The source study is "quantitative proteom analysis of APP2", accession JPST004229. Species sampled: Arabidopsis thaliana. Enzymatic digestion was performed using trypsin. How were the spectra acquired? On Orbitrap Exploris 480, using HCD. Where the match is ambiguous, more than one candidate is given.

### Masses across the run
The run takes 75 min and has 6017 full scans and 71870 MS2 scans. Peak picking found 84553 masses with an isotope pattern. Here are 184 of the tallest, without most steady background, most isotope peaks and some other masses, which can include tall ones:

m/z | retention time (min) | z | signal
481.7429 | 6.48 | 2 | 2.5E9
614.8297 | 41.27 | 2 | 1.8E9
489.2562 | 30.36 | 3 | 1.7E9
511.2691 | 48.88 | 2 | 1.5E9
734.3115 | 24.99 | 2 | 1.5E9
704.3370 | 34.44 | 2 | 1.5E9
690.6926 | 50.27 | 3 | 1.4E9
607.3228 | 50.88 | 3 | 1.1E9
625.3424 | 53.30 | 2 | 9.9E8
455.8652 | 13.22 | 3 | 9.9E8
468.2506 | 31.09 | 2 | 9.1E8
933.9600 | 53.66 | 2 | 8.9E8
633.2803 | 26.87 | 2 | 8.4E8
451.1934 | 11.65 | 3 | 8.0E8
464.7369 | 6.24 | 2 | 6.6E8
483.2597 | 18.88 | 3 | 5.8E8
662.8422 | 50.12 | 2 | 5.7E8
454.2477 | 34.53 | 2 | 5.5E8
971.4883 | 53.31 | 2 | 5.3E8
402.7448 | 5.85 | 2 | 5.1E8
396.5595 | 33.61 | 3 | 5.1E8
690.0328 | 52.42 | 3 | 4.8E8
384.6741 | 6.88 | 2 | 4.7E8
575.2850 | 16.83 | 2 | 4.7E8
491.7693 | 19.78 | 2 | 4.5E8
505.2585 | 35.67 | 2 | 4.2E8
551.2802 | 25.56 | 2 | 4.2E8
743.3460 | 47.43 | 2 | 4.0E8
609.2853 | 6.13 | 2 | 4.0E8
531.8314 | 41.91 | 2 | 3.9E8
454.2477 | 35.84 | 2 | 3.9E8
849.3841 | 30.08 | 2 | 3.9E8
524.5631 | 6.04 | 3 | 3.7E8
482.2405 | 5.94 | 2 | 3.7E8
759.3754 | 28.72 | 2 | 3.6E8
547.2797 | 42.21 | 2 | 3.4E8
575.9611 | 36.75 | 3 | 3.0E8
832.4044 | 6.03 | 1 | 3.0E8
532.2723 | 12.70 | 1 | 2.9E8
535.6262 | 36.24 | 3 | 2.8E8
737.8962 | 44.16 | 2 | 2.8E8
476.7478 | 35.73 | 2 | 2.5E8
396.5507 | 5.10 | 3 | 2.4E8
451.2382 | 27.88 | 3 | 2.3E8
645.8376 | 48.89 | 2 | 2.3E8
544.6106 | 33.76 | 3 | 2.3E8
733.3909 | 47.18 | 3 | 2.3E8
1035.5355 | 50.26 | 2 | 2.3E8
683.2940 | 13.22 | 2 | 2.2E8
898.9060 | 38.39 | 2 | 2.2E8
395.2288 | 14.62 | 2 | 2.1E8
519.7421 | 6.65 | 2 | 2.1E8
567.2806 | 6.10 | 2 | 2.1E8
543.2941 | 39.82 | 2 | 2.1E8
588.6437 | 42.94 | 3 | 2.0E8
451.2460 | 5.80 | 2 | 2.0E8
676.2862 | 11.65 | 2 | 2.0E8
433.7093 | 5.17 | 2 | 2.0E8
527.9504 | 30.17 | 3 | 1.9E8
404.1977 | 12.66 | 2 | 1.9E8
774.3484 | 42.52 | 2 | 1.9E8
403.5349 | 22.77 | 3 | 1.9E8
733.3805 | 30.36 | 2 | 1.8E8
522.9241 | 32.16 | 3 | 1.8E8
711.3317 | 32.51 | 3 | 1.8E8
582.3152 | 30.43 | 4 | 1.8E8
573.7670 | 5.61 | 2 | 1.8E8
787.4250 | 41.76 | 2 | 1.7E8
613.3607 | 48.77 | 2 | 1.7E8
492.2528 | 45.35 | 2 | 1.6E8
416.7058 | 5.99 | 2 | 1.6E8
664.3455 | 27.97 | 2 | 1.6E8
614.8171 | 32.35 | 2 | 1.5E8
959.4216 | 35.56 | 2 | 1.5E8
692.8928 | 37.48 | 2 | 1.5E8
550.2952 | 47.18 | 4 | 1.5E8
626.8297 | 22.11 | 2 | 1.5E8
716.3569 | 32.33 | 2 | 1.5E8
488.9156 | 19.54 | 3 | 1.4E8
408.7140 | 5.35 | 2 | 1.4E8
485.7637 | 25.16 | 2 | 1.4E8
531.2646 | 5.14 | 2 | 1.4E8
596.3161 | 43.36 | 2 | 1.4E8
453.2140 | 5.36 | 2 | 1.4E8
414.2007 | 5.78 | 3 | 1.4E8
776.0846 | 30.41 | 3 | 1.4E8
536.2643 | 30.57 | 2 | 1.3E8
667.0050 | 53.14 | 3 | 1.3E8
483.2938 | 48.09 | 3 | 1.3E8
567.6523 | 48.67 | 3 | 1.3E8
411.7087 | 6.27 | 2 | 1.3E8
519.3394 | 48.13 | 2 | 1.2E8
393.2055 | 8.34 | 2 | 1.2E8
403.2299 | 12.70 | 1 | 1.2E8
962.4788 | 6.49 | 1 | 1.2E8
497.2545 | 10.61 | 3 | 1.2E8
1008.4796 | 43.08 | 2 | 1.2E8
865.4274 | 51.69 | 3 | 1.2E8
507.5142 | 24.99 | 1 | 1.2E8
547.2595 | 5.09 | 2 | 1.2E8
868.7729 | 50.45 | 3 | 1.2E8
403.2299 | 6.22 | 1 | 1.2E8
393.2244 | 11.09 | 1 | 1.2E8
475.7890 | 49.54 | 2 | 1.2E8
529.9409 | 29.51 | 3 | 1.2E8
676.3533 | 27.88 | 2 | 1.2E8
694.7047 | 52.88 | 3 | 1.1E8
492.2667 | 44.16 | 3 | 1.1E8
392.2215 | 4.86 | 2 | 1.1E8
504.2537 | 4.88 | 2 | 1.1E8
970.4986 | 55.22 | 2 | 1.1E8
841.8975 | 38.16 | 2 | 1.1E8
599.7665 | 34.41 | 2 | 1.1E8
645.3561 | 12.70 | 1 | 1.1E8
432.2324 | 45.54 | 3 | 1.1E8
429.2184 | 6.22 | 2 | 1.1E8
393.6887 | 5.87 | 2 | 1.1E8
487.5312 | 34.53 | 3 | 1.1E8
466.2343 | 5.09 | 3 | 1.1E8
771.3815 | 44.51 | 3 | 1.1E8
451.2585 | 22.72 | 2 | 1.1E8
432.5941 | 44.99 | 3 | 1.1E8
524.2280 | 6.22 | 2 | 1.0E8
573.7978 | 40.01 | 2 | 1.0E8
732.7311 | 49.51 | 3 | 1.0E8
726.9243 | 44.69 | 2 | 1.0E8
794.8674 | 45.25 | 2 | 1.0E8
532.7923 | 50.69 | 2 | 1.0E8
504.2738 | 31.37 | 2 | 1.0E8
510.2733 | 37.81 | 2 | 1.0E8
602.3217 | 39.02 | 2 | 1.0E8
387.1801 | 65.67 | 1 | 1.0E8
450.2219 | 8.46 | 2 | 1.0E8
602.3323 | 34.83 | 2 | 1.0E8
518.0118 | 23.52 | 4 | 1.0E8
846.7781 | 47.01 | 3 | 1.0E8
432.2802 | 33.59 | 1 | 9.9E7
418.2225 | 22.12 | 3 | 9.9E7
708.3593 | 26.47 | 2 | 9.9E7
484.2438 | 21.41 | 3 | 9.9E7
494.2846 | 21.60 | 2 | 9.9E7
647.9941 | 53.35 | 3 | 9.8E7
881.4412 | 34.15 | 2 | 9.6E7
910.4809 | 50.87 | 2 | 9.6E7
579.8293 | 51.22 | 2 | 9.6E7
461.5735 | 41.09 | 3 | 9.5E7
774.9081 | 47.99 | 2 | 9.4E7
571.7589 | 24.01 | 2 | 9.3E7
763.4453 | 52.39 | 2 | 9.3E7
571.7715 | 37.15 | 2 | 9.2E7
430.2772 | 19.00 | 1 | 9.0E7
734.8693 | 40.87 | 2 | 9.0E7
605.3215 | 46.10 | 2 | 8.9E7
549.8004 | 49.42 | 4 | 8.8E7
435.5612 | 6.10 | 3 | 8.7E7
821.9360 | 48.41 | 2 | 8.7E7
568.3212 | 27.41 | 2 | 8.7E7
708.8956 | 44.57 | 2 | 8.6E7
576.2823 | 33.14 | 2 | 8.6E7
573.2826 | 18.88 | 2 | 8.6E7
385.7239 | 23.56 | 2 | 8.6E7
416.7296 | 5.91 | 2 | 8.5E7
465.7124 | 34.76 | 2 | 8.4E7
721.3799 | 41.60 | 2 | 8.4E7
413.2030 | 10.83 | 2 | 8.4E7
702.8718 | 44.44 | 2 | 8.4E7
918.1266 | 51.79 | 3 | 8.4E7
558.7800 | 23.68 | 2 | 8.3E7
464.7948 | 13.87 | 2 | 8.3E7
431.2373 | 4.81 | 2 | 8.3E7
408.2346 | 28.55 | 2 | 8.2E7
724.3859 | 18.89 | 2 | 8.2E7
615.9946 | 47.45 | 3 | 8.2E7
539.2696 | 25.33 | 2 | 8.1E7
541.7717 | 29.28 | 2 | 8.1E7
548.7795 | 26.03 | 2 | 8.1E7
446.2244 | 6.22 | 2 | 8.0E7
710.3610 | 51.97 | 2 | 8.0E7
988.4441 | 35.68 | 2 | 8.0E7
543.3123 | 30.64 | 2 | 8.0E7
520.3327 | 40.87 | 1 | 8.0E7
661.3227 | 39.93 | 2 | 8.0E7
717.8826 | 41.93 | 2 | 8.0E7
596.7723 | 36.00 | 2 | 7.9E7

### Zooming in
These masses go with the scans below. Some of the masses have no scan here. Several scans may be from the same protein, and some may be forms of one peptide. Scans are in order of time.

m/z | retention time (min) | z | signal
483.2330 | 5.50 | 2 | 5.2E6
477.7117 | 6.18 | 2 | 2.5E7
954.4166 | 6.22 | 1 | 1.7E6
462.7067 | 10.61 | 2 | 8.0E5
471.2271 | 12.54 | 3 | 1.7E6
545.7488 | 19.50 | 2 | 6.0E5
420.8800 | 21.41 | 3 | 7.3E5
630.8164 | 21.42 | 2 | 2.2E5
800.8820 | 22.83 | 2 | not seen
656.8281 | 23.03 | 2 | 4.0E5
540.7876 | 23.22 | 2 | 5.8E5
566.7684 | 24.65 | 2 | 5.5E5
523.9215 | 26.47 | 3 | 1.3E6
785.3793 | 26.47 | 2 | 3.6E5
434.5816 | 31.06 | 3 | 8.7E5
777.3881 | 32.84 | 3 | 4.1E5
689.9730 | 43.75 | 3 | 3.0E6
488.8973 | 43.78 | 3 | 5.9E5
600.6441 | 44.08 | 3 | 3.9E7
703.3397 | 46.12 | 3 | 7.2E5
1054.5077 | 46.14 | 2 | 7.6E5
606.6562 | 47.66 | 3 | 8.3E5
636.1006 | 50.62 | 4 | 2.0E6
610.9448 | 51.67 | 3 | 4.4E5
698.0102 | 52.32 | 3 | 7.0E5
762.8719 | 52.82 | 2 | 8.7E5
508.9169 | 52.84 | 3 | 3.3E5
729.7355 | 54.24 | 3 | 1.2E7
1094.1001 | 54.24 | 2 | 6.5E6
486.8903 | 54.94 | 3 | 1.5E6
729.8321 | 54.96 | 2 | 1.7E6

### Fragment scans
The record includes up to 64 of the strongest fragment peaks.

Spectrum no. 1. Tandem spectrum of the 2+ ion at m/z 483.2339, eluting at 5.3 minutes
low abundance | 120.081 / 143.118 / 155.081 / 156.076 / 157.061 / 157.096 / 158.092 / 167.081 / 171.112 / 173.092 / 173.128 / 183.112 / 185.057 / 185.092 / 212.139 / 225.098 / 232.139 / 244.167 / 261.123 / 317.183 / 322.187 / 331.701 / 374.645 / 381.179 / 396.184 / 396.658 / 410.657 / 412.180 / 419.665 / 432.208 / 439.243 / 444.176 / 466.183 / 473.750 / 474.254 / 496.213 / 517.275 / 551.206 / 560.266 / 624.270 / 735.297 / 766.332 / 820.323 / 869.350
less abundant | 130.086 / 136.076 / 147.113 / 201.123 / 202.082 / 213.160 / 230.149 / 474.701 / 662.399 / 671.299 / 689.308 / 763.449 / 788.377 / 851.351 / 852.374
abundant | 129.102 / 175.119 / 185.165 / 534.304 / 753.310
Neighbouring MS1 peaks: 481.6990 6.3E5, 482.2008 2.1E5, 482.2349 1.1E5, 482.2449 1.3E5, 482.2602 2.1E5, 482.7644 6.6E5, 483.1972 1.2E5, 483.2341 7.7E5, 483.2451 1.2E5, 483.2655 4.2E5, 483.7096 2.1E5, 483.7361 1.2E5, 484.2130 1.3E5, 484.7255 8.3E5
Proposed peptide: LVEQDSM[Oxidation]K (prob. 99%)
Source protein: Septum site-determining protein minD homolog, chloroplastic (MIND1, Q9MBA2)
Labelled peaks:
m/z 147.113: y1 +K
m/z 381.179: y3 +SM[Oxidation]
m/z 496.213: y4 +D
m/z 624.270: y5 +Q
m/z 753.310: y6 +E
m/z 852.374: y7 +V
m/z 213.160: b2 +LV
m/z 129.102: y1-H2O
m/z 130.086: y1-NH3
m/z 230.149: y2-CH4SO
m/z 317.183: y3-CH4SO
m/z 432.208: y4-CH4SO
m/z 560.266: y5-CH4SO
m/z 689.308: y6-CH4SO
m/z 735.297: y6-H2O
m/z 788.377: y7-CH4SO
m/z 185.165: a2

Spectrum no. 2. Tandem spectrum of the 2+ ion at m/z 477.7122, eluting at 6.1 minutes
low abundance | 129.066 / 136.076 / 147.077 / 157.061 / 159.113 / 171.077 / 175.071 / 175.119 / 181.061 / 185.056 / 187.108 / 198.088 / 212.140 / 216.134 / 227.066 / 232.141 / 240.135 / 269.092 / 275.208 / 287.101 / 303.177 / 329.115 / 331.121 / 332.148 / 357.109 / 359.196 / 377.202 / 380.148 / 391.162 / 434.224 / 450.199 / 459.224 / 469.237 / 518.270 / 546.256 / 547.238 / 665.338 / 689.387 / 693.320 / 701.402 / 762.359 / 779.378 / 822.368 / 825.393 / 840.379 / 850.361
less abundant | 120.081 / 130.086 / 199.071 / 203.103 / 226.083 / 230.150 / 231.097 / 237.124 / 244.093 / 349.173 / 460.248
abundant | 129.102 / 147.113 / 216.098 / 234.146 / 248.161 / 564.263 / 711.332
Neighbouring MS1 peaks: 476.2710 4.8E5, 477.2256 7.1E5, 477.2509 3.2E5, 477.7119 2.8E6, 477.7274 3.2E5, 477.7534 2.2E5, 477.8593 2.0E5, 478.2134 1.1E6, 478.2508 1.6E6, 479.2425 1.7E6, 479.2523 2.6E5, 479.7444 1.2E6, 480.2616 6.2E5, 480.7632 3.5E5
Proposed peptide: NEFSQDSK (prob. 99%)
Source protein: Rhodanese-like domain-containing protein 9, chloroplastic (STR9, O48529)
Labelled peaks:
m/z 147.113: y1 +K
m/z 234.146: y2 +S
m/z 349.173: y3 +D
m/z 564.263: y5 +SQ
m/z 711.332: y6 +F
m/z 840.379: y7 +E
m/z 244.093: b2 +NE
m/z 391.162: b3 +F
m/z 129.102: y1-H2O
m/z 130.086: y1-NH3
m/z 216.134: y2-H2O
m/z 332.148: y3-NH3
m/z 459.224: y4-H2O
m/z 546.256: y5-H2O
m/z 547.238: y5-NH3
m/z 693.320: y6-H2O
m/z 822.368: y7-H2O
m/z 226.083: b2-H2O
m/z 227.066: b2-NH3
m/z 216.098: a2
m/z 120.081: immonium F

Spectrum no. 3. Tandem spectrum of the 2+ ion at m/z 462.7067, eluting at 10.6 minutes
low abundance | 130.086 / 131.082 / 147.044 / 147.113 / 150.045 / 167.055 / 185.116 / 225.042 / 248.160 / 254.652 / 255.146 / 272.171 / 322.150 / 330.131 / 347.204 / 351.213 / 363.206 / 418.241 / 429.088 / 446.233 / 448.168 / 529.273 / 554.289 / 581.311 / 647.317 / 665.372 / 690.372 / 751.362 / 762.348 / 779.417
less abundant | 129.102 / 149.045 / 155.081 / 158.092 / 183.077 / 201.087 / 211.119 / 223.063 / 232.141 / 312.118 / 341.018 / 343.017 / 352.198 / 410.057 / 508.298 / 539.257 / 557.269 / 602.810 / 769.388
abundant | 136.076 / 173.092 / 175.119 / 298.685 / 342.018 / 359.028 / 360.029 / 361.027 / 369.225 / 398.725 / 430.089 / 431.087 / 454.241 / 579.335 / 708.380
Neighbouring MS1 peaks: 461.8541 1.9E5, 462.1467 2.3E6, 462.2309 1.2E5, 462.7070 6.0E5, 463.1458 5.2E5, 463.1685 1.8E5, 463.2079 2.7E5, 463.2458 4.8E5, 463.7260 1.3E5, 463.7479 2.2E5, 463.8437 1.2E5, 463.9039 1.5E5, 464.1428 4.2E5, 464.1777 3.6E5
Proposed peptide: unknown

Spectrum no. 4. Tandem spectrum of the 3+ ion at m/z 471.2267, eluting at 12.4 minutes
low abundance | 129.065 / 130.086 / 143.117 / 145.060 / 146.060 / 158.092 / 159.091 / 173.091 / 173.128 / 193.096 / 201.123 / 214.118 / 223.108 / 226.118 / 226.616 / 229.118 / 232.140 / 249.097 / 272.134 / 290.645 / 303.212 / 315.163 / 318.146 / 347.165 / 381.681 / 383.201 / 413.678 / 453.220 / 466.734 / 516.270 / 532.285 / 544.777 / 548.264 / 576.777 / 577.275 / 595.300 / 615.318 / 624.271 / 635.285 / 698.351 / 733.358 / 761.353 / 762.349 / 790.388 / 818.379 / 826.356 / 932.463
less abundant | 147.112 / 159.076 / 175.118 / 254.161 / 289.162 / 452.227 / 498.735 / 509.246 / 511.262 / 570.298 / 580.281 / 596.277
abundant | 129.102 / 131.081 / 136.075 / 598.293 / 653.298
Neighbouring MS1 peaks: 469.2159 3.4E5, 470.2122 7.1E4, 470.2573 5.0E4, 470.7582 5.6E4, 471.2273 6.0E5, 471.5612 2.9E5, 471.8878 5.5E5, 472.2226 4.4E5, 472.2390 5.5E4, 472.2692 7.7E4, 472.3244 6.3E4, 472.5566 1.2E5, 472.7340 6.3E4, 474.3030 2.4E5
Proposed peptide: SATGVGIM[Oxidation]M[Oxidation]NDRK (prob. 99%)
Source protein: Alcohol dehydrogenase class-3 (ADH2, Q96533)
Labelled peaks:
m/z 147.112: y1 +K
m/z 303.212: y2 +R
m/z 532.285: y4 +ND
m/z 826.356: y6 +M[Oxidation]M[Oxidation]
m/z 413.678: y6++
m/z 498.735: y8++ +GI
m/z 548.264: y9++ +V
m/z 576.777: y10++ +G
m/z 159.076: b2 +SA
m/z 733.358: b8
m/z 129.102: y1-H2O
m/z 130.086: y1-NH3
m/z 615.318: y5-CH4SO
m/z 762.349: y6-CH4SO
m/z 381.681: y6-CH4SO++
m/z 932.463: y8-CH4SO
m/z 466.734: y8-CH4SO++
m/z 516.270: y9-CH4SO++
m/z 544.777: y10-CH4SO++
m/z 624.271: b12-H2O++
m/z 131.081: a2
m/z 577.275: y10++ isotope

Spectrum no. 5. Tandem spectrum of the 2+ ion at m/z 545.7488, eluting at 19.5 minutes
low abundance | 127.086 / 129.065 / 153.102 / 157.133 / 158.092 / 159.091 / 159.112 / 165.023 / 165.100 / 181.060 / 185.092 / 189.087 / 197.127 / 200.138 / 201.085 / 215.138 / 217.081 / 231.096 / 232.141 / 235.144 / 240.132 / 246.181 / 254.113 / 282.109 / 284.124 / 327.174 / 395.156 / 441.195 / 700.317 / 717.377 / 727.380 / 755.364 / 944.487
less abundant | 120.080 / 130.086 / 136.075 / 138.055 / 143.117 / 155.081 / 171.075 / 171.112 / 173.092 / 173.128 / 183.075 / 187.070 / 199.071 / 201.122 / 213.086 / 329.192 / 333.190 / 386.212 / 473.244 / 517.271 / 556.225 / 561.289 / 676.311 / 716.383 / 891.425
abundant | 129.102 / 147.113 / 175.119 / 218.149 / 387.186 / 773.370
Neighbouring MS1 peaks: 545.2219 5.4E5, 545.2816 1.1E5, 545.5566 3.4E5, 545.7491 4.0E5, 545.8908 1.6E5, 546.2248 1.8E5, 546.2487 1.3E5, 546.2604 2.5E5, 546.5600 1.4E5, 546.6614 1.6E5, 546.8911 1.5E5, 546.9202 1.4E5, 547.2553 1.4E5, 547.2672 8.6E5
Proposed peptide: ESTPDLDDAK (prob. 99%)
Source protein: Starch synthase 2, chloroplastic/amyloplastic (SS2, Q9MAC8)
Labelled peaks:
m/z 147.113: y1 +K
m/z 218.149: y2 +A
m/z 561.289: y5 +LDD
m/z 676.311: y6 +D
m/z 773.370: y7 +P
m/z 387.186: y7++
m/z 217.081: b2 +ES
m/z 129.102: y1-H2O
m/z 130.086: y1-NH3
m/z 200.138: y2-H2O
m/z 201.122: y2-NH3
m/z 199.071: b2-H2O
m/z 189.087: a2
m/z 441.195: int PDLD
m/z 556.225: int PDLDD

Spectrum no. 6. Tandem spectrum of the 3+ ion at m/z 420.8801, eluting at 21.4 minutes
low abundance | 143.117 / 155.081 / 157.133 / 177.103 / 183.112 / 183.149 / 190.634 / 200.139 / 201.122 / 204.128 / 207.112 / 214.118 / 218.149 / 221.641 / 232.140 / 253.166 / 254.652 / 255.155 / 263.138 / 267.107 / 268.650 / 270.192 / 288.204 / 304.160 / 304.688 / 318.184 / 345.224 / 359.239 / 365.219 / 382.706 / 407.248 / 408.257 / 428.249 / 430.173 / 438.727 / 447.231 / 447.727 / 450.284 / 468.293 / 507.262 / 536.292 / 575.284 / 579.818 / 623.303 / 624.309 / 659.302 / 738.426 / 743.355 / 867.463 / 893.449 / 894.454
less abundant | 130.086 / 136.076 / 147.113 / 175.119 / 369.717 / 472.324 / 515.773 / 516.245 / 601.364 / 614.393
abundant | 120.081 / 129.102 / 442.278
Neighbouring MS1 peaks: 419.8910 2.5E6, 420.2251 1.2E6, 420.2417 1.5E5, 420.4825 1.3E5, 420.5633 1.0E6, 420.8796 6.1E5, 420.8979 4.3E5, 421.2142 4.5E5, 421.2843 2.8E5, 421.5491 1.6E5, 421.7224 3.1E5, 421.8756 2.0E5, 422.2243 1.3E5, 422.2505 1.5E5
Proposed peptide: KLADM[Oxidation]EDPIGR (prob. 90%)
Source protein: Delta-1-pyrroline-5-carboxylate synthase A (P5CSA, P54887)
Labelled peaks:
m/z 175.119: y1 +R
m/z 232.140: y2 +G
m/z 345.224: y3 +I
m/z 442.278: y4 +P
m/z 221.641: y4++
m/z 428.249: b4
m/z 575.284: b5 +M[Oxidation]
Looks chimeric with: LRHEVEEFAK (3+), giving y1 147.113, y2 218.149, b2 270.192, y3 365.219, b3 407.248, b4 536.292, y5 623.303, b7 893.449

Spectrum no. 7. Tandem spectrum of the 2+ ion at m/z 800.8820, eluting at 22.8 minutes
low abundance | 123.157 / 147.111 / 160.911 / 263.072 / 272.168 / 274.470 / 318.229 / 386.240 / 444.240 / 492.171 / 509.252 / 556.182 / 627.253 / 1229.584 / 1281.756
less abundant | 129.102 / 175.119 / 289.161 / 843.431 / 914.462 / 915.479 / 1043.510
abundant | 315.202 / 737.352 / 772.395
Proposed peptide: IGSNGEEAAPAVTDNR (prob. 90%)
Source protein: Probable ribose-5-phosphate isomerase 1 (RPI1, Q9C998)
Labelled peaks:
m/z 175.119: y1 +R
m/z 289.161: y2 +N
m/z 772.395: y7
m/z 843.431: y8 +A
m/z 914.462: y9 +A
m/z 1043.510: y10 +E
m/z 1229.584: y12 +GE

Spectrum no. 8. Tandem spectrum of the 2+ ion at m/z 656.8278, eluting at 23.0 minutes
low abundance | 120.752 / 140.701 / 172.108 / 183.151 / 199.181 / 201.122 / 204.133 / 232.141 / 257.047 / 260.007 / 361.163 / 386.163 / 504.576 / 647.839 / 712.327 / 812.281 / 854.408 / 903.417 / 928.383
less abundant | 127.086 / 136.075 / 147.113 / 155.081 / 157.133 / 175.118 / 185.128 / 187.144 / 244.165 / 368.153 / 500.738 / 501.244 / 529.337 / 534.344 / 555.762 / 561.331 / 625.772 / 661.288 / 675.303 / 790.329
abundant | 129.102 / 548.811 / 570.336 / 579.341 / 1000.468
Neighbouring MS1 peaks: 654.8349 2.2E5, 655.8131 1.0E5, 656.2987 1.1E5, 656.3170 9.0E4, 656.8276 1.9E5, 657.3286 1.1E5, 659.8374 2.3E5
Proposed peptide: LAQPLEGNEEGR (prob. 99%)
Source protein: Ubiquitin-conjugating enzyme E2 variant 1B (UEV1B, Q9CAB6)
Labelled peaks:
m/z 175.118: y1 +R
m/z 232.141: y2 +G
m/z 661.288: y6
m/z 790.329: y7 +E
m/z 903.417: y8 +L
m/z 1000.468: y9 +P
m/z 500.738: y9++
m/z 185.128: b2 +LA
m/z 555.762: y10-H2O++
m/z 157.133: a2

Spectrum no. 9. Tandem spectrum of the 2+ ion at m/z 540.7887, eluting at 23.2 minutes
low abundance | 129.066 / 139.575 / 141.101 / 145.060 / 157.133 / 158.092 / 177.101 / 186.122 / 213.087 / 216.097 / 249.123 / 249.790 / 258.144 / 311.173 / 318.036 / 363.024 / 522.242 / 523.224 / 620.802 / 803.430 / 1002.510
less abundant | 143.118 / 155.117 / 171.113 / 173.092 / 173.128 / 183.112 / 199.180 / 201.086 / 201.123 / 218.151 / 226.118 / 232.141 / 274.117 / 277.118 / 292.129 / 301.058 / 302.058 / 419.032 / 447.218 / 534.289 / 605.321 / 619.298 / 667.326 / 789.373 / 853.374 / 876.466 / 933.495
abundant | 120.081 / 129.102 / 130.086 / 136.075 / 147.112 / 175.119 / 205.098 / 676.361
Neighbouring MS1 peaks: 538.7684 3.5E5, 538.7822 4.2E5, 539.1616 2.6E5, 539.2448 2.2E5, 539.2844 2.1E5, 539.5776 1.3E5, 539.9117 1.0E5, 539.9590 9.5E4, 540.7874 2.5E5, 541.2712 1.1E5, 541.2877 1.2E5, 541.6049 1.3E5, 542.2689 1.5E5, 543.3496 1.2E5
Proposed peptide: FGSLAATNTAK (prob. 99%)
Source protein: hypothetical protein (AT9943_LOCUS16537, A0A7G2F0J1)
Labelled peaks:
m/z 147.112: y1 +K
m/z 218.151: y2 +A
m/z 534.289: y5 +TNT
m/z 605.321: y6 +A
m/z 676.361: y7 +A
m/z 876.466: y9 +SL
m/z 933.495: y10 +G
m/z 205.098: b2 +FG
m/z 292.129: b3 +S
m/z 129.102: y1-H2O
m/z 130.086: y1-NH3
m/z 201.123: y2-NH3
m/z 274.117: b3-H2O
m/z 177.101: a2
m/z 258.144: int GSL
m/z 120.081: immonium F

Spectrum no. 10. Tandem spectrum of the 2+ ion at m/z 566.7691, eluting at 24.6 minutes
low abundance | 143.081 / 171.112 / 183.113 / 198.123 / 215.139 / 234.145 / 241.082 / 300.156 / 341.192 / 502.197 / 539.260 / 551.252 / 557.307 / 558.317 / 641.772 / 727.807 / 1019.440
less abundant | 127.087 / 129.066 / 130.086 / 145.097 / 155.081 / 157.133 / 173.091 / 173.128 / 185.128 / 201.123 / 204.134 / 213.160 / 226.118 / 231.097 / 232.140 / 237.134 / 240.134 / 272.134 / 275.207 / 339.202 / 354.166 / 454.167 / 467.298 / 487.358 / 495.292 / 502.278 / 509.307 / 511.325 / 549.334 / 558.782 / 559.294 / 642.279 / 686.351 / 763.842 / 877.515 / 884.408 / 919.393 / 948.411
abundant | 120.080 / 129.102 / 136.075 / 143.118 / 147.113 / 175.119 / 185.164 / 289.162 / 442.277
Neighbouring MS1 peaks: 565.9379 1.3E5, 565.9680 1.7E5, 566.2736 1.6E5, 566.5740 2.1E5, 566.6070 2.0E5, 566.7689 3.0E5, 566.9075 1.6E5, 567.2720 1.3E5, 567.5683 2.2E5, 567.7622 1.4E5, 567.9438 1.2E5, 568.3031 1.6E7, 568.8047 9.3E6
Relative to scan 6, this peptide measures about 128.09 Da lighter. Recurring here: scan 6's y1, y2 and y4. Moved by the same mass: that scan's b4 to 300.156 (b3 here).
Proposed peptide: LADM[Oxidation]EDPIGR (prob. 99%)
Source protein: Delta-1-pyrroline-5-carboxylate synthase A (P5CSA, P54887)
Labelled peaks:
m/z 175.119: y1 +R
m/z 232.140: y2 +G
m/z 442.277: y4 +PI
m/z 557.307: y5 +D
m/z 686.351: y6 +E
m/z 948.411: y8 +DM[Oxidation]
m/z 1019.440: y9 +A
m/z 185.128: b2 +LA
m/z 300.156: b3 +D
m/z 884.408: y8-CH4SO
m/z 157.133: a2

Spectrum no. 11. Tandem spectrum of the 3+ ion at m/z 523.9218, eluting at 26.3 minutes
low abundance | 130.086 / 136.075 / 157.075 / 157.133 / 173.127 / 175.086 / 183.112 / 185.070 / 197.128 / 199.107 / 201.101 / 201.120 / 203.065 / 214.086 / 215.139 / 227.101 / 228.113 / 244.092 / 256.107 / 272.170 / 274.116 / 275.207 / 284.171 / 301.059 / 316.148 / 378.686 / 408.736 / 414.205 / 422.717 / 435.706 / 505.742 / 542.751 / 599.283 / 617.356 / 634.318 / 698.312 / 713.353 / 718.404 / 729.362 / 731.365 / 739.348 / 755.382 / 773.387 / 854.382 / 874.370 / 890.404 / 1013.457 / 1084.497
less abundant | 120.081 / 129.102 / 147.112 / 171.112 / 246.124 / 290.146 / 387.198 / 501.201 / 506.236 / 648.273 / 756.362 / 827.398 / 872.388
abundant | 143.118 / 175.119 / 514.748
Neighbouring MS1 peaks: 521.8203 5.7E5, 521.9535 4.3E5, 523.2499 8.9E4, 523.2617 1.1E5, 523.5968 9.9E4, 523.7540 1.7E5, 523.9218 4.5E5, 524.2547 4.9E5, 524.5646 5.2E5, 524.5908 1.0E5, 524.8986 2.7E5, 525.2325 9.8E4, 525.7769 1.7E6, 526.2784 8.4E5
Proposed peptide: GLSDLAGEGGDNTVHK (prob. 90%)
Source protein: hypothetical protein (AT9943_LOCUS16537, A0A7G2F0J1)
Labelled peaks:
m/z 147.112: y1 +K
m/z 284.171: y2 +H
m/z 713.353: y6
m/z 827.398: y8 +GG
m/z 414.205: y8++
m/z 1013.457: y10 +GE
m/z 1084.497: y11 +A
m/z 542.751: y11++
m/z 171.112: b2 +GL
m/z 129.102: y1-H2O
m/z 130.086: y1-NH3
m/z 143.118: a2
Looks chimeric with: RNDDFPEPSGYM[Oxidation]K (3+), giving b4 501.201, b5 648.273, y6 698.312, b7 874.370

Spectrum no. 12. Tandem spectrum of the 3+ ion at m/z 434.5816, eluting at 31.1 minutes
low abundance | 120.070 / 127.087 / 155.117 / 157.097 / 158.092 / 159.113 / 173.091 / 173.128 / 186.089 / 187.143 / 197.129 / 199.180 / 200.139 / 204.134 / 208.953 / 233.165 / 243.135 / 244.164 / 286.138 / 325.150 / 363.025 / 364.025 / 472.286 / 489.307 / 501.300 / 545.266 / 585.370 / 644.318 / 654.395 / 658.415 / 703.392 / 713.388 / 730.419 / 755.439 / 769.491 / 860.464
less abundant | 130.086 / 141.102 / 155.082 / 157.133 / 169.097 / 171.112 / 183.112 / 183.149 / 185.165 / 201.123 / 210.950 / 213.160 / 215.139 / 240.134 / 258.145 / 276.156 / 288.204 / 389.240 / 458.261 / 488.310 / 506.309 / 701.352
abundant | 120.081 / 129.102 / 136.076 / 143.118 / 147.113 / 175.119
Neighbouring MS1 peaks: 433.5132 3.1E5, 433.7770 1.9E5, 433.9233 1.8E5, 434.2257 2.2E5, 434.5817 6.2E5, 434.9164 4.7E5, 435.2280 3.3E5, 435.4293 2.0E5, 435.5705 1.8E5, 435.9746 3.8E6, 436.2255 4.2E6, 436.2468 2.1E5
Proposed peptide: KTEVADGLVLEK (prob. 99%)
Source protein: Delta-1-pyrroline-5-carboxylate synthase A (P5CSA, P54887)
Labelled peaks:
m/z 147.113: y1 +K
m/z 276.156: y2 +E
m/z 389.240: y3 +L
m/z 488.310: y4 +V
m/z 658.415: y6 +GL
m/z 458.261: b4
m/z 644.318: b6 +AD
m/z 701.352: b7 +G
m/z 129.102: y1-H2O
m/z 130.086: y1-NH3
m/z 258.145: y2-H2O
m/z 755.439: y7-H2O
m/z 286.138: int VAD

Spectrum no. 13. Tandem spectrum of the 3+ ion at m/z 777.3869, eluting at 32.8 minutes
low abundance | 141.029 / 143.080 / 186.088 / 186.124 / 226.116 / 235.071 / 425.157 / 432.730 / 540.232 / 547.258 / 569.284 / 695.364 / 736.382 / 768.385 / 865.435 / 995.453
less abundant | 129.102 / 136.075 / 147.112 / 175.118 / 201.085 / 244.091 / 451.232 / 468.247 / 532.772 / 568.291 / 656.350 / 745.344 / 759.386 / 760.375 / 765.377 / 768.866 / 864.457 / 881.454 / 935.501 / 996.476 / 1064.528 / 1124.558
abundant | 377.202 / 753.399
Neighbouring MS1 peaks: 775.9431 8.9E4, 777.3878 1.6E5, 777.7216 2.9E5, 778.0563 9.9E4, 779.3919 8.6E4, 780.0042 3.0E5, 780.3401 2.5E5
Proposed peptide: APPAGQTAAVAEAAGADGAPPQQQR (prob. 90%)
Source protein: Transmembrane CLPTM1 family protein (At5g23575, A0A5S9Y6K4)
Labelled peaks:
m/z 175.118: y1 +R
m/z 656.350: y5
m/z 753.399: y6 +P
m/z 377.202: y6++
m/z 881.454: y8 +GA
m/z 996.476: y9 +D
m/z 1124.558: y11 +GA
m/z 765.377: b9
m/z 864.457: b10 +V
m/z 935.501: b11 +A
m/z 1064.528: b12 +E
m/z 736.382: y6-NH3
m/z 143.080: int AA
m/z 186.088: int GQ
m/z 201.085: int AE
m/z 226.116: int PQ
m/z 244.091: int GAD
m/z 451.232: int PPQQ

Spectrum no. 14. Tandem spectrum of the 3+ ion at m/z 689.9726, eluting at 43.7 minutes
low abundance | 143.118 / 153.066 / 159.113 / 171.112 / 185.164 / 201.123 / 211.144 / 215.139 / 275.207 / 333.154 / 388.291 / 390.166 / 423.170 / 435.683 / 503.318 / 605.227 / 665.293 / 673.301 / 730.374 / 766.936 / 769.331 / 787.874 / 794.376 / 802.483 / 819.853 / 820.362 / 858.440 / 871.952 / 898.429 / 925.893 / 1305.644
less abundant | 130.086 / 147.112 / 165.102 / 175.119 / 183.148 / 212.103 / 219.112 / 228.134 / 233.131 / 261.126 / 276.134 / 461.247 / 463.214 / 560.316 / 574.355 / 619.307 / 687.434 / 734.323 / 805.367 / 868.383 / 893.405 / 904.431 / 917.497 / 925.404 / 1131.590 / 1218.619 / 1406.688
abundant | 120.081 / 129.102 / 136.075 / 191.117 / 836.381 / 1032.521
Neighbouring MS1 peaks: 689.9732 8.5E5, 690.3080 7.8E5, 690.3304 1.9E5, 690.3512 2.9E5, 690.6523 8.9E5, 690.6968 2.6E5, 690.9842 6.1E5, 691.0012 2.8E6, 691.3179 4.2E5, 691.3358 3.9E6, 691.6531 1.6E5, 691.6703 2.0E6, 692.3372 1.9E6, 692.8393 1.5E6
Proposed peptide: AFNPTQAEETYSM[Oxidation]VTANR + a sodium ion in place of a proton (+21.982 Da) (site open) (prob. 40%); or anything else (prob. 60%)
Source protein: Photosystem II D2 protein (psbD, P56761), if the peptide is right
Labelled peaks:
m/z 175.119: y1 +R
m/z 461.247: y4 +TAN
m/z 560.316: y5 +V
m/z 794.376: y7 +SM[Oxidation]
m/z 769.331: y13++
m/z 819.853: y14++ +T
m/z 868.383: y15++ +P
m/z 925.404: y16++ +N
m/z 219.112: b2 +AF
m/z 333.154: b3 +N
m/z 836.381: y15-CH4SO++
m/z 893.405: y16-CH4SO++
m/z 191.117: a2
m/z 120.081: immonium F
m/z 136.075: immonium Y
m/z 820.362: y14++ isotope

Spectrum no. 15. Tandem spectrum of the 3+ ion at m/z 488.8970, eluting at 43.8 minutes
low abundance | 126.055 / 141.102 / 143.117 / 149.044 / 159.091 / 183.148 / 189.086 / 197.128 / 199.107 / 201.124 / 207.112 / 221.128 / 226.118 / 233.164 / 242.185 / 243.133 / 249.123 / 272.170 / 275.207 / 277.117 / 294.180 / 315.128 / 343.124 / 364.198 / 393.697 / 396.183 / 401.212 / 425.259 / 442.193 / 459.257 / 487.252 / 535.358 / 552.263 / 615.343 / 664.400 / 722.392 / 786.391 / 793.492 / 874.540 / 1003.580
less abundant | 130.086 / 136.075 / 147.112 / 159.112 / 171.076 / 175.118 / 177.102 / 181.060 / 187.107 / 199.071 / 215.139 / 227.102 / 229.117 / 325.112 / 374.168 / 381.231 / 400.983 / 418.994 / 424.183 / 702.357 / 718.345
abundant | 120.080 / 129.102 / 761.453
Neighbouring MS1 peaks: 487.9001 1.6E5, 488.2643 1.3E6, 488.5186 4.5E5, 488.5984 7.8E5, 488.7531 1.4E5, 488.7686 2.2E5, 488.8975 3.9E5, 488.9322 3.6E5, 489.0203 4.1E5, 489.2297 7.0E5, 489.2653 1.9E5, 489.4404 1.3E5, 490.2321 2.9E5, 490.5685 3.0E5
Proposed peptide: ESFESVVM[Oxidation]DHLR (prob. 90%)
Source protein: Geranylgeranyl transferase type-2 subunit beta 2 (RGTB2, Q9LHL5) (or a close relative)
Labelled peaks:
m/z 175.118: y1 +R
m/z 425.259: y3 +HL
m/z 786.391: y6 +VM[Oxidation]D
m/z 393.697: y6++
m/z 722.392: y6-CH4SO
m/z 199.071: b2-H2O
m/z 189.086: a2
m/z 120.080: immonium F

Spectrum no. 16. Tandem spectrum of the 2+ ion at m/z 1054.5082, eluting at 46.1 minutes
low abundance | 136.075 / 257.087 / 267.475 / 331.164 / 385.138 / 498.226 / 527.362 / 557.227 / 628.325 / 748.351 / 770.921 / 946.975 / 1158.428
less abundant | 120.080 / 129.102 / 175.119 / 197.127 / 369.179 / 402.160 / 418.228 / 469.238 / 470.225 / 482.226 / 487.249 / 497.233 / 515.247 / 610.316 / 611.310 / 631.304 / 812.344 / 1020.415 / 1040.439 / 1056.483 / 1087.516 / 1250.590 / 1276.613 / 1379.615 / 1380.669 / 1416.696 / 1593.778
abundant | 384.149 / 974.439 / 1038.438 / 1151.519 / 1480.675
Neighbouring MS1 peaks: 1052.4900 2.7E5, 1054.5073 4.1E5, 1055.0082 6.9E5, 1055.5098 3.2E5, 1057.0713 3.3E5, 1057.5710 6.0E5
Proposed peptide: ETNGLITEVLPEGSADSM[Oxidation]TK (prob. 90%)
Source protein: Serpin-ZX (At1g47710, Q9S7T8)
Labelled peaks:
m/z 482.226: y4
m/z 812.344: y8
m/z 1038.438: y10 +PE
m/z 1151.519: y11 +L
m/z 1250.590: y12 +V
m/z 1379.615: y13 +E
m/z 1480.675: y14 +T
m/z 1593.778: y15 +I
m/z 402.160: b4
m/z 515.247: b5 +L
m/z 628.325: b6 +I
m/z 129.102: y1-H2O
m/z 418.228: y4-CH4SO
m/z 974.439: y10-CH4SO
m/z 1020.415: y10-H2O
m/z 1087.516: y11-CH4SO
m/z 384.149: b4-H2O
m/z 385.138: b4-NH3
m/z 497.233: b5-H2O
m/z 610.316: b6-H2O
m/z 611.310: b6-NH3
m/z 487.249: a5

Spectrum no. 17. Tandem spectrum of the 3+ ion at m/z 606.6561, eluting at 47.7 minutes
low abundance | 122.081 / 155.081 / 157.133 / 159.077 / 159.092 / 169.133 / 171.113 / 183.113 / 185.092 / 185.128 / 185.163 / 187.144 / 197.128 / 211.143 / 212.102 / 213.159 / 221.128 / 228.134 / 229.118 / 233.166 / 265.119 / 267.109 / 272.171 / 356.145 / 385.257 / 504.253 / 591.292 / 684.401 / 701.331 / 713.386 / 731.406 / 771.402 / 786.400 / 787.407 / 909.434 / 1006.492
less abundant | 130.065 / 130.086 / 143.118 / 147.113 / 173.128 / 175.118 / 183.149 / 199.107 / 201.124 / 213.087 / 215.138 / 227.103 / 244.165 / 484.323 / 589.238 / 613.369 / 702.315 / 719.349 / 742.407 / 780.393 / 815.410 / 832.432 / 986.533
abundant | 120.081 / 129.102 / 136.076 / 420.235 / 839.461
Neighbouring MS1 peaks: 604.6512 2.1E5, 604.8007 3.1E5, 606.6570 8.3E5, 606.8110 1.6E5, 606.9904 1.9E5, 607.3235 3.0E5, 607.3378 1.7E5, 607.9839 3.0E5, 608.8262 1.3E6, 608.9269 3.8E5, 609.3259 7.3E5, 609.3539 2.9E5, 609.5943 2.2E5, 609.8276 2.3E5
Proposed peptide: QPHENLIFPEEVLPR (prob. 99%)
Source protein: Photosystem II D2 protein (psbD, P56761)
Labelled peaks:
m/z 175.118: y1 +R
m/z 272.171: y2 +P
m/z 385.257: y3 +L
m/z 484.323: y4 +V
m/z 613.369: y5 +E
m/z 742.407: y6 +E
m/z 839.461: y7 +P
m/z 420.235: y7++
m/z 986.533: y8 +F
m/z 719.349: b6
m/z 832.432: b7 +I
m/z 589.238: b5-NH3
m/z 701.331: b6-H2O
m/z 702.315: b6-NH3
m/z 815.410: b7-NH3
m/z 183.149: int LP-CO
m/z 185.163: int VL-CO
m/z 199.107: int PE-CO
m/z 201.124: int EV-CO
m/z 211.143: int LP
m/z 213.159: int VL
m/z 227.103: int PE
m/z 228.134: int NL
m/z 229.118: int EV
m/z 267.109: int HE
m/z 356.145: int PEE
m/z 591.292: int PHENL
m/z 120.081: immonium F

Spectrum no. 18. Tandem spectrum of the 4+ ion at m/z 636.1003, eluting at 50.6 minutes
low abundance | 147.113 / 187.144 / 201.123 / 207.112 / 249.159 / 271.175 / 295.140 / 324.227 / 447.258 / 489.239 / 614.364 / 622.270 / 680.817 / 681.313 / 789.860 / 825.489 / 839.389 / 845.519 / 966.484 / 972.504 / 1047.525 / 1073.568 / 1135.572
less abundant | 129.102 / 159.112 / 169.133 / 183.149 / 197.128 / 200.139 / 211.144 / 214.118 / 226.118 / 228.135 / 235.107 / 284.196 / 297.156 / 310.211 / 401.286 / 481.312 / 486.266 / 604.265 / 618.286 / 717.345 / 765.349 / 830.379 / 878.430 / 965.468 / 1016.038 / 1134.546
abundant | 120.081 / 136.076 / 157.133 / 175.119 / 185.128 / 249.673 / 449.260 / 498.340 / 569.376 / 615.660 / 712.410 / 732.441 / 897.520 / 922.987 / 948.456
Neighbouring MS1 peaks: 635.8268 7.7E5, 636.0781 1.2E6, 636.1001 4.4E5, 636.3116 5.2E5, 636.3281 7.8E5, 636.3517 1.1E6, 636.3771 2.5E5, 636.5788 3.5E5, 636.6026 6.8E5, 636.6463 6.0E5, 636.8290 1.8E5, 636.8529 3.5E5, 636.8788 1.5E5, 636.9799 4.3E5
Proposed peptide: ALVNLSVPFSFRPTDPSVKPVDR (prob. 90%)
Source protein: soluble epoxide hydrolase (AT9943_LOCUS7772, A0A7G2EFD3)
Labelled peaks:
m/z 175.119: y1 +R
m/z 486.266: y4 +PVD
m/z 614.364: y5 +K
m/z 897.520: y8 +PSV
m/z 449.260: y8++
m/z 922.987: y16++
m/z 615.660: y16+++
m/z 1016.038: y18++ +SV
m/z 185.128: b2 +AL
m/z 284.196: b3 +V
m/z 157.133: a2
m/z 120.081: immonium F

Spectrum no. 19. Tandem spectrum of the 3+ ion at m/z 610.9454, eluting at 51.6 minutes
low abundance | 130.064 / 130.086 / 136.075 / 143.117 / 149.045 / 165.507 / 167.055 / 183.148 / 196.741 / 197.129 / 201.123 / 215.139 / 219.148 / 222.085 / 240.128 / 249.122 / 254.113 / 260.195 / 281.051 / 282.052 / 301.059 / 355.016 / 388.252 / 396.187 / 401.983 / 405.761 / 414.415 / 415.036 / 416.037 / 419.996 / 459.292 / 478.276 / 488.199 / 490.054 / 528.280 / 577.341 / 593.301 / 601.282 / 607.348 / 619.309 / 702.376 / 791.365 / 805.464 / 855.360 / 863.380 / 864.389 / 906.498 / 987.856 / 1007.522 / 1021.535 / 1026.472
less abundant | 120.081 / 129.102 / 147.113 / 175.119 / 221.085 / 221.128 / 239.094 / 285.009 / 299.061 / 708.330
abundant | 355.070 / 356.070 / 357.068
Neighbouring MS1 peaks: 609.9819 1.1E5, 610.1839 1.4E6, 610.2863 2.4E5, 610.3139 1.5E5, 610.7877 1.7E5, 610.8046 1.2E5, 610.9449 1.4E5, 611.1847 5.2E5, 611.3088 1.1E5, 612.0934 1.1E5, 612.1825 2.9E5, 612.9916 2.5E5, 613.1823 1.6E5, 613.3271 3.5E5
Proposed peptide: DEKDLFDIM[Oxidation]DDW[Trp->Kynurenin]LR (prob. 40%); or anything else (prob. 60%)
Source protein: Photosystem II D2 protein (psbD, P56761), if the peptide is right
Labelled peaks:
m/z 175.119: y1 +R
m/z 478.276: y3 +W[Trp->Kynurenin]L
m/z 593.301: y4 +D
m/z 708.330: y5 +D
m/z 855.360: y6 +M[Oxidation]
m/z 488.199: b4
m/z 601.282: b5 +L
m/z 863.380: b7 +FD
m/z 791.365: y6-CH4SO
m/z 120.081: immonium F

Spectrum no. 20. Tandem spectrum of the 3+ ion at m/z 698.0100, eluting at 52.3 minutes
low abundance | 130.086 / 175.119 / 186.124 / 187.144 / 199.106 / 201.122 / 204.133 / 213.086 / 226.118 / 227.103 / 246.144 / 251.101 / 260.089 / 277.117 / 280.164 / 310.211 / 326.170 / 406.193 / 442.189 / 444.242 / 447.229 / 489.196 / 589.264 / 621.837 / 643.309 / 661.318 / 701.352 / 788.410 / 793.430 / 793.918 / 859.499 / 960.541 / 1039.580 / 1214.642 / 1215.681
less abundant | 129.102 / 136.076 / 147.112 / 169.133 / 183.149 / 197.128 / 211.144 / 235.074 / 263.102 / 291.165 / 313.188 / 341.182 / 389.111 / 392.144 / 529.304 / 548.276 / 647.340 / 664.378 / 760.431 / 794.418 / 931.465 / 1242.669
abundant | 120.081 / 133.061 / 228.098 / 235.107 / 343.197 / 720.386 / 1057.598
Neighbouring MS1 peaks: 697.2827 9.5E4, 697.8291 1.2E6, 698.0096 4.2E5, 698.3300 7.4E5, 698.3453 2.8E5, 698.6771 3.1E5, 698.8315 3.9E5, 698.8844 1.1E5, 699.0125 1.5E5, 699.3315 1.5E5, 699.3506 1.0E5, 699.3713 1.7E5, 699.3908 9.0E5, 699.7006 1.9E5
Proposed peptide: GDSM[Oxidation]VFPQGLLHFQLN[Deamidated]SGK (prob. 98%)
Source protein: Germin-like protein subfamily 3 member 3 (GER3, P94072)
Labelled peaks:
m/z 147.112: y1 +K
m/z 204.133: y2 +G
m/z 291.165: y3 +S
m/z 406.193: y4 +N[Deamidated]
m/z 647.340: y6 +QL
m/z 931.465: y8 +HF
m/z 1214.642: y11 +GLL
m/z 720.386: y13++ +PQ
m/z 793.918: y14++ +F
m/z 260.089: b3 +GDS
m/z 129.102: y1-H2O
m/z 130.086: y1-NH3
m/z 186.124: y2-H2O
m/z 389.111: b4-H2O
m/z 589.264: b6-CH4SO
m/z 120.081: immonium F

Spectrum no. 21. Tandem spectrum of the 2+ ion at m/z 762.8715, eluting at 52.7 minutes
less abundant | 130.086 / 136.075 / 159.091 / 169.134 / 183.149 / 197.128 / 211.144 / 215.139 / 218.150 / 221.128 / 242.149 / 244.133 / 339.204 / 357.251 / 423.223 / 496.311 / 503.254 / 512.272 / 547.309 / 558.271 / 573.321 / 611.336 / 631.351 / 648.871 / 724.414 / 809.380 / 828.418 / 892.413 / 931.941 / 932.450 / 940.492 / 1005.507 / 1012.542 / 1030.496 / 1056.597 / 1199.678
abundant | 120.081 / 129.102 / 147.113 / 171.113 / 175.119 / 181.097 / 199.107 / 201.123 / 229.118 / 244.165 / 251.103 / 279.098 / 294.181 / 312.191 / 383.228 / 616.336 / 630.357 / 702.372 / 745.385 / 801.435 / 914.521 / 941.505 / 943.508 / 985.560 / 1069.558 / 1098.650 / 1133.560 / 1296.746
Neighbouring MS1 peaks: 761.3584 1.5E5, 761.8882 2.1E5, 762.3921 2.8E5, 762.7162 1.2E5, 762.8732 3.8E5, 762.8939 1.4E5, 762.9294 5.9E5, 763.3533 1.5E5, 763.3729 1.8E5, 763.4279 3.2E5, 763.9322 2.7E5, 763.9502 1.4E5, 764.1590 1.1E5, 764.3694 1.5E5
Proposed peptide: DYIGALM[Oxidation]ELAQER (prob. 99%)
Source protein: Translation factor GUF1 homolog, chloroplastic (At5g08650, Q9FNM5)
Labelled peaks:
m/z 175.119: y1 +R
m/z 503.254: y4 +AQE
m/z 616.336: y5 +L
m/z 745.385: y6 +E
m/z 892.413: y7 +M[Oxidation]
m/z 1005.507: y8 +L
m/z 1133.560: y10 +GA
m/z 279.098: b2 +DY
m/z 828.418: y7-CH4SO
m/z 941.505: y8-CH4SO
m/z 1012.542: y9-CH4SO
m/z 1069.558: y10-CH4SO
m/z 558.271: y10-H2O++
m/z 251.103: a2
m/z 136.075: immonium Y
Looks chimeric with: VEPTLALVESELPK (2+), giving y1 147.113, b2 229.118, y2 244.165, y3 357.251, y5 573.321, b6 611.336, y7 801.435, y8 914.521, y9 985.560, y11 1199.678, y12 1296.746

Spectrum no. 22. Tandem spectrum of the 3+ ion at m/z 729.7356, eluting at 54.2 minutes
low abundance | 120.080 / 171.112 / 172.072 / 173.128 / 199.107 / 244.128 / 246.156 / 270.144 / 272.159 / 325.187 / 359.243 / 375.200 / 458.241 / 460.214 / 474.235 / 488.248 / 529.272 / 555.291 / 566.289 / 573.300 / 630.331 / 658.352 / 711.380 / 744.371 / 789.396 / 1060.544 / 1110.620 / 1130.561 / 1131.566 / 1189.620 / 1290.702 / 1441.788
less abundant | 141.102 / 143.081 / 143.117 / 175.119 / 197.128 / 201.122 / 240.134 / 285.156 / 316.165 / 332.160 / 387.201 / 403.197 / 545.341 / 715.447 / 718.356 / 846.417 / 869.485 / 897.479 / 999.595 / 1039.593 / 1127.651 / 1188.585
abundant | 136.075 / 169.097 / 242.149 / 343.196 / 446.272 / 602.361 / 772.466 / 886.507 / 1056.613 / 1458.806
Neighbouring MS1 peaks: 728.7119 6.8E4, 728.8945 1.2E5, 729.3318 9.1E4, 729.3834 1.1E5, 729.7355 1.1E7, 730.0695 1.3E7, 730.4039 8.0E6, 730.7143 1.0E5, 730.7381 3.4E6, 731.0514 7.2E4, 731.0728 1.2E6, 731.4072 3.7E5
Proposed peptide: AAVTPAFAPAYAGINGLGVSLAR (prob. 99%)
Source protein: Germin-like protein subfamily 3 member 3 (GER3, P94072)
Labelled peaks:
m/z 175.119: y1 +R
m/z 246.156: y2 +A
m/z 359.243: y3 +L
m/z 446.272: y4 +S
m/z 545.341: y5 +V
m/z 602.361: y6 +G
m/z 715.447: y7 +L
m/z 772.466: y8 +G
m/z 886.507: y9 +N
m/z 999.595: y10 +I
m/z 1056.613: y11 +G
m/z 1127.651: y12 +A
m/z 1290.702: y13 +Y
m/z 1458.806: y15 +PA
m/z 143.081: b2 +AA
m/z 242.149: b3 +V
m/z 343.196: b4 +T
m/z 658.352: b7 +PAF
m/z 897.479: b10 +APA
m/z 1060.544: b11 +Y
m/z 869.485: y9-NH3
m/z 1039.593: y11-NH3
m/z 1110.620: y12-NH3
m/z 1441.788: y15-NH3
m/z 325.187: b4-H2O
m/z 711.380: b8-H2O
m/z 141.102: int PA-CO
m/z 143.117: int AV-CO
m/z 169.097: int PA
m/z 171.112: int AV
m/z 172.072: int NG
m/z 173.128: int VT-CO
m/z 199.107: int TP
m/z 201.122: int VT
m/z 240.134: int APA
m/z 244.128: int GVS
m/z 270.144: int TPA
m/z 272.159: int AVT
m/z 285.156: int GIN
m/z 316.165: int PAF
m/z 332.160: int PAY
m/z 387.201: int PAFA
m/z 403.197: int APAY
m/z 555.291: int PAFAPA
m/z 573.300: int PAYAGI
m/z 120.080: immonium F
m/z 136.075: immonium Y

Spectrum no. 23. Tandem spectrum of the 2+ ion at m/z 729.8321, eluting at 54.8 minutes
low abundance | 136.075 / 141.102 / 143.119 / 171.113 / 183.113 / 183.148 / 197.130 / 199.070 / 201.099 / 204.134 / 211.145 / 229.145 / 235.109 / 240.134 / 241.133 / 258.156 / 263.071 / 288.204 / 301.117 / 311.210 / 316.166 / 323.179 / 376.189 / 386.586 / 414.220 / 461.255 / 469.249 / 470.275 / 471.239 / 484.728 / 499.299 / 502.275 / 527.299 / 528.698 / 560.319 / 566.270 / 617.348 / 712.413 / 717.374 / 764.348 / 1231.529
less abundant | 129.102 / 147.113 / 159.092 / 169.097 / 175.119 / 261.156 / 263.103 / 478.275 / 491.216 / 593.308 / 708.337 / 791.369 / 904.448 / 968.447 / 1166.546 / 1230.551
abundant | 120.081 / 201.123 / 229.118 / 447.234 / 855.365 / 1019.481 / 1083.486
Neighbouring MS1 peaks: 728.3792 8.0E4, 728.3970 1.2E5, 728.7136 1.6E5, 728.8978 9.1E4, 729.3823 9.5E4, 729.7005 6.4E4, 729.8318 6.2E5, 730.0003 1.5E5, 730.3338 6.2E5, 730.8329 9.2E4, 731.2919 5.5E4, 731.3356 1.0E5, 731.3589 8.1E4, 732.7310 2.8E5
Proposed peptide: DLFDIM[Oxidation]DDW[Trp->Kynurenin]LR (prob. 90%)
Source protein: Photosystem II D2 protein (psbD, P56761)
Labelled peaks:
m/z 175.119: y1 +R
m/z 288.204: y2 +L
m/z 478.275: y3 +W[Trp->Kynurenin]
m/z 593.308: y4 +D
m/z 708.337: y5 +D
m/z 855.365: y6 +M[Oxidation]
m/z 968.447: y7 +I
m/z 484.728: y7++
m/z 1083.486: y8 +D
m/z 1230.551: y9 +F
m/z 229.118: b2 +DL
m/z 376.189: b3 +F
m/z 491.216: b4 +D
m/z 461.255: y3-NH3
m/z 791.369: y6-CH4SO
m/z 1019.481: y8-CH4SO
m/z 1166.546: y9-CH4SO
m/z 201.123: a2
m/z 235.109: int FD-CO
m/z 263.071: int M[Oxidation]D
m/z 263.103: int FD
m/z 120.081: immonium F
m/z 159.092: immonium W

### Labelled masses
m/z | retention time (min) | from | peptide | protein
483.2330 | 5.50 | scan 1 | LVEQDSM[Oxidation]K | MIND1
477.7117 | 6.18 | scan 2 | NEFSQDSK | STR9
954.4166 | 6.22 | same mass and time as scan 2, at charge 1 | NEFSQDSK | STR9
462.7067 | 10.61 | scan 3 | not assigned | -
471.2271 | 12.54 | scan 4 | SATGVGIM[Oxidation]M[Oxidation]NDRK | ADH2
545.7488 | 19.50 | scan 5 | ESTPDLDDAK | SS2
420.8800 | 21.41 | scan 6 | KLADM[Oxidation]EDPIGR | P5CSA
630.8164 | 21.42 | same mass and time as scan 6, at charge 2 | KLADM[Oxidation]EDPIGR | P5CSA
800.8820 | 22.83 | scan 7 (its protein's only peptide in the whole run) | IGSNGEEAAPAVTDNR | RPI1 (rests on one peptide)
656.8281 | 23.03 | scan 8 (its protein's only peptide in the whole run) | LAQPLEGNEEGR | UEV1B (rests on one peptide)
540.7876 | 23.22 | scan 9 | FGSLAATNTAK | hypothetical protein (A0A7G2F0J1)
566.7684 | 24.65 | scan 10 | LADM[Oxidation]EDPIGR | P5CSA
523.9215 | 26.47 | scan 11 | GLSDLAGEGGDNTVHK | hypothetical protein (A0A7G2F0J1)
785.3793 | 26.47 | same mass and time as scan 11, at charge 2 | GLSDLAGEGGDNTVHK | hypothetical protein (A0A7G2F0J1)
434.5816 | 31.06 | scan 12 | KTEVADGLVLEK | P5CSA
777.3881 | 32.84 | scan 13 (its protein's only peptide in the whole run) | APPAGQTAAVAEAAGADGAPPQQQR | Transmembrane CLPTM1 family protein (A0A5S9Y6K4) (rests on one peptide)
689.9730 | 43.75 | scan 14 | AFNPTQAEETYSM[Oxidation]VTANR, carrying a sodium ion in place of a proton (+21.982 Da) at an undetermined site (only a guess) | psbD, if the peptide is right
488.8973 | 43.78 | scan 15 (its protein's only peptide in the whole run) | ESFESVVM[Oxidation]DHLR | RGTB2 (or a close relative) (rests on one peptide)
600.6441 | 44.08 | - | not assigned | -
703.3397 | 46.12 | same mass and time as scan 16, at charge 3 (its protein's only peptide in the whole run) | ETNGLITEVLPEGSADSM[Oxidation]TK | At1g47710 (rests on one peptide)
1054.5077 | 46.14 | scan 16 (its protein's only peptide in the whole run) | ETNGLITEVLPEGSADSM[Oxidation]TK | At1g47710 (rests on one peptide)
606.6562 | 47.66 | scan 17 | QPHENLIFPEEVLPR | psbD
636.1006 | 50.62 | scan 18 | ALVNLSVPFSFRPTDPSVKPVDR | soluble epoxide hydrolase (A0A7G2EFD3)
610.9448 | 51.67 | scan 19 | DEKDLFDIM[Oxidation]DDW[Trp->Kynurenin]LR (only a guess) | psbD, if the peptide is right
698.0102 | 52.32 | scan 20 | GDSM[Oxidation]VFPQGLLHFQLN[Deamidated]SGK | GER3
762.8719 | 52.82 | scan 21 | DYIGALM[Oxidation]ELAQER | At5g08650
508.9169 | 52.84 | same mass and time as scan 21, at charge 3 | DYIGALM[Oxidation]ELAQER | At5g08650
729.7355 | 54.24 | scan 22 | AAVTPAFAPAYAGINGLGVSLAR | GER3
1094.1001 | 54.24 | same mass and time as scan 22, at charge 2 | AAVTPAFAPAYAGINGLGVSLAR | GER3
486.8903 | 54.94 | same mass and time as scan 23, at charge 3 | DLFDIM[Oxidation]DDW[Trp->Kynurenin]LR | psbD
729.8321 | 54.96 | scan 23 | DLFDIM[Oxidation]DDW[Trp->Kynurenin]LR | psbD

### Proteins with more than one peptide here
- Scans 6, 10 and 12: 3 peptides of Delta-1-pyrroline-5-carboxylate synthase A (P5CSA, P54887). These scans cover residues 375-385 and 389-400 of its 717 residues.
- Scans 9 and 11: 2 peptides of hypothetical protein (AT9943_LOCUS16537, A0A7G2F0J1). These scans cover residues 314-324 and 587-602 of its 625 residues.
- Scans 17 and 23: 2 peptides of Photosystem II D2 protein (psbD, P56761). These scans cover residues 14-24 and 335-349 of its 353 residues. Scans 14 and 19 may belong here too.
- Scans 20 and 22: 2 peptides of Germin-like protein subfamily 3 member 3 (GER3, P94072). These scans cover residues 69-91 and 138-156 of its 211 residues.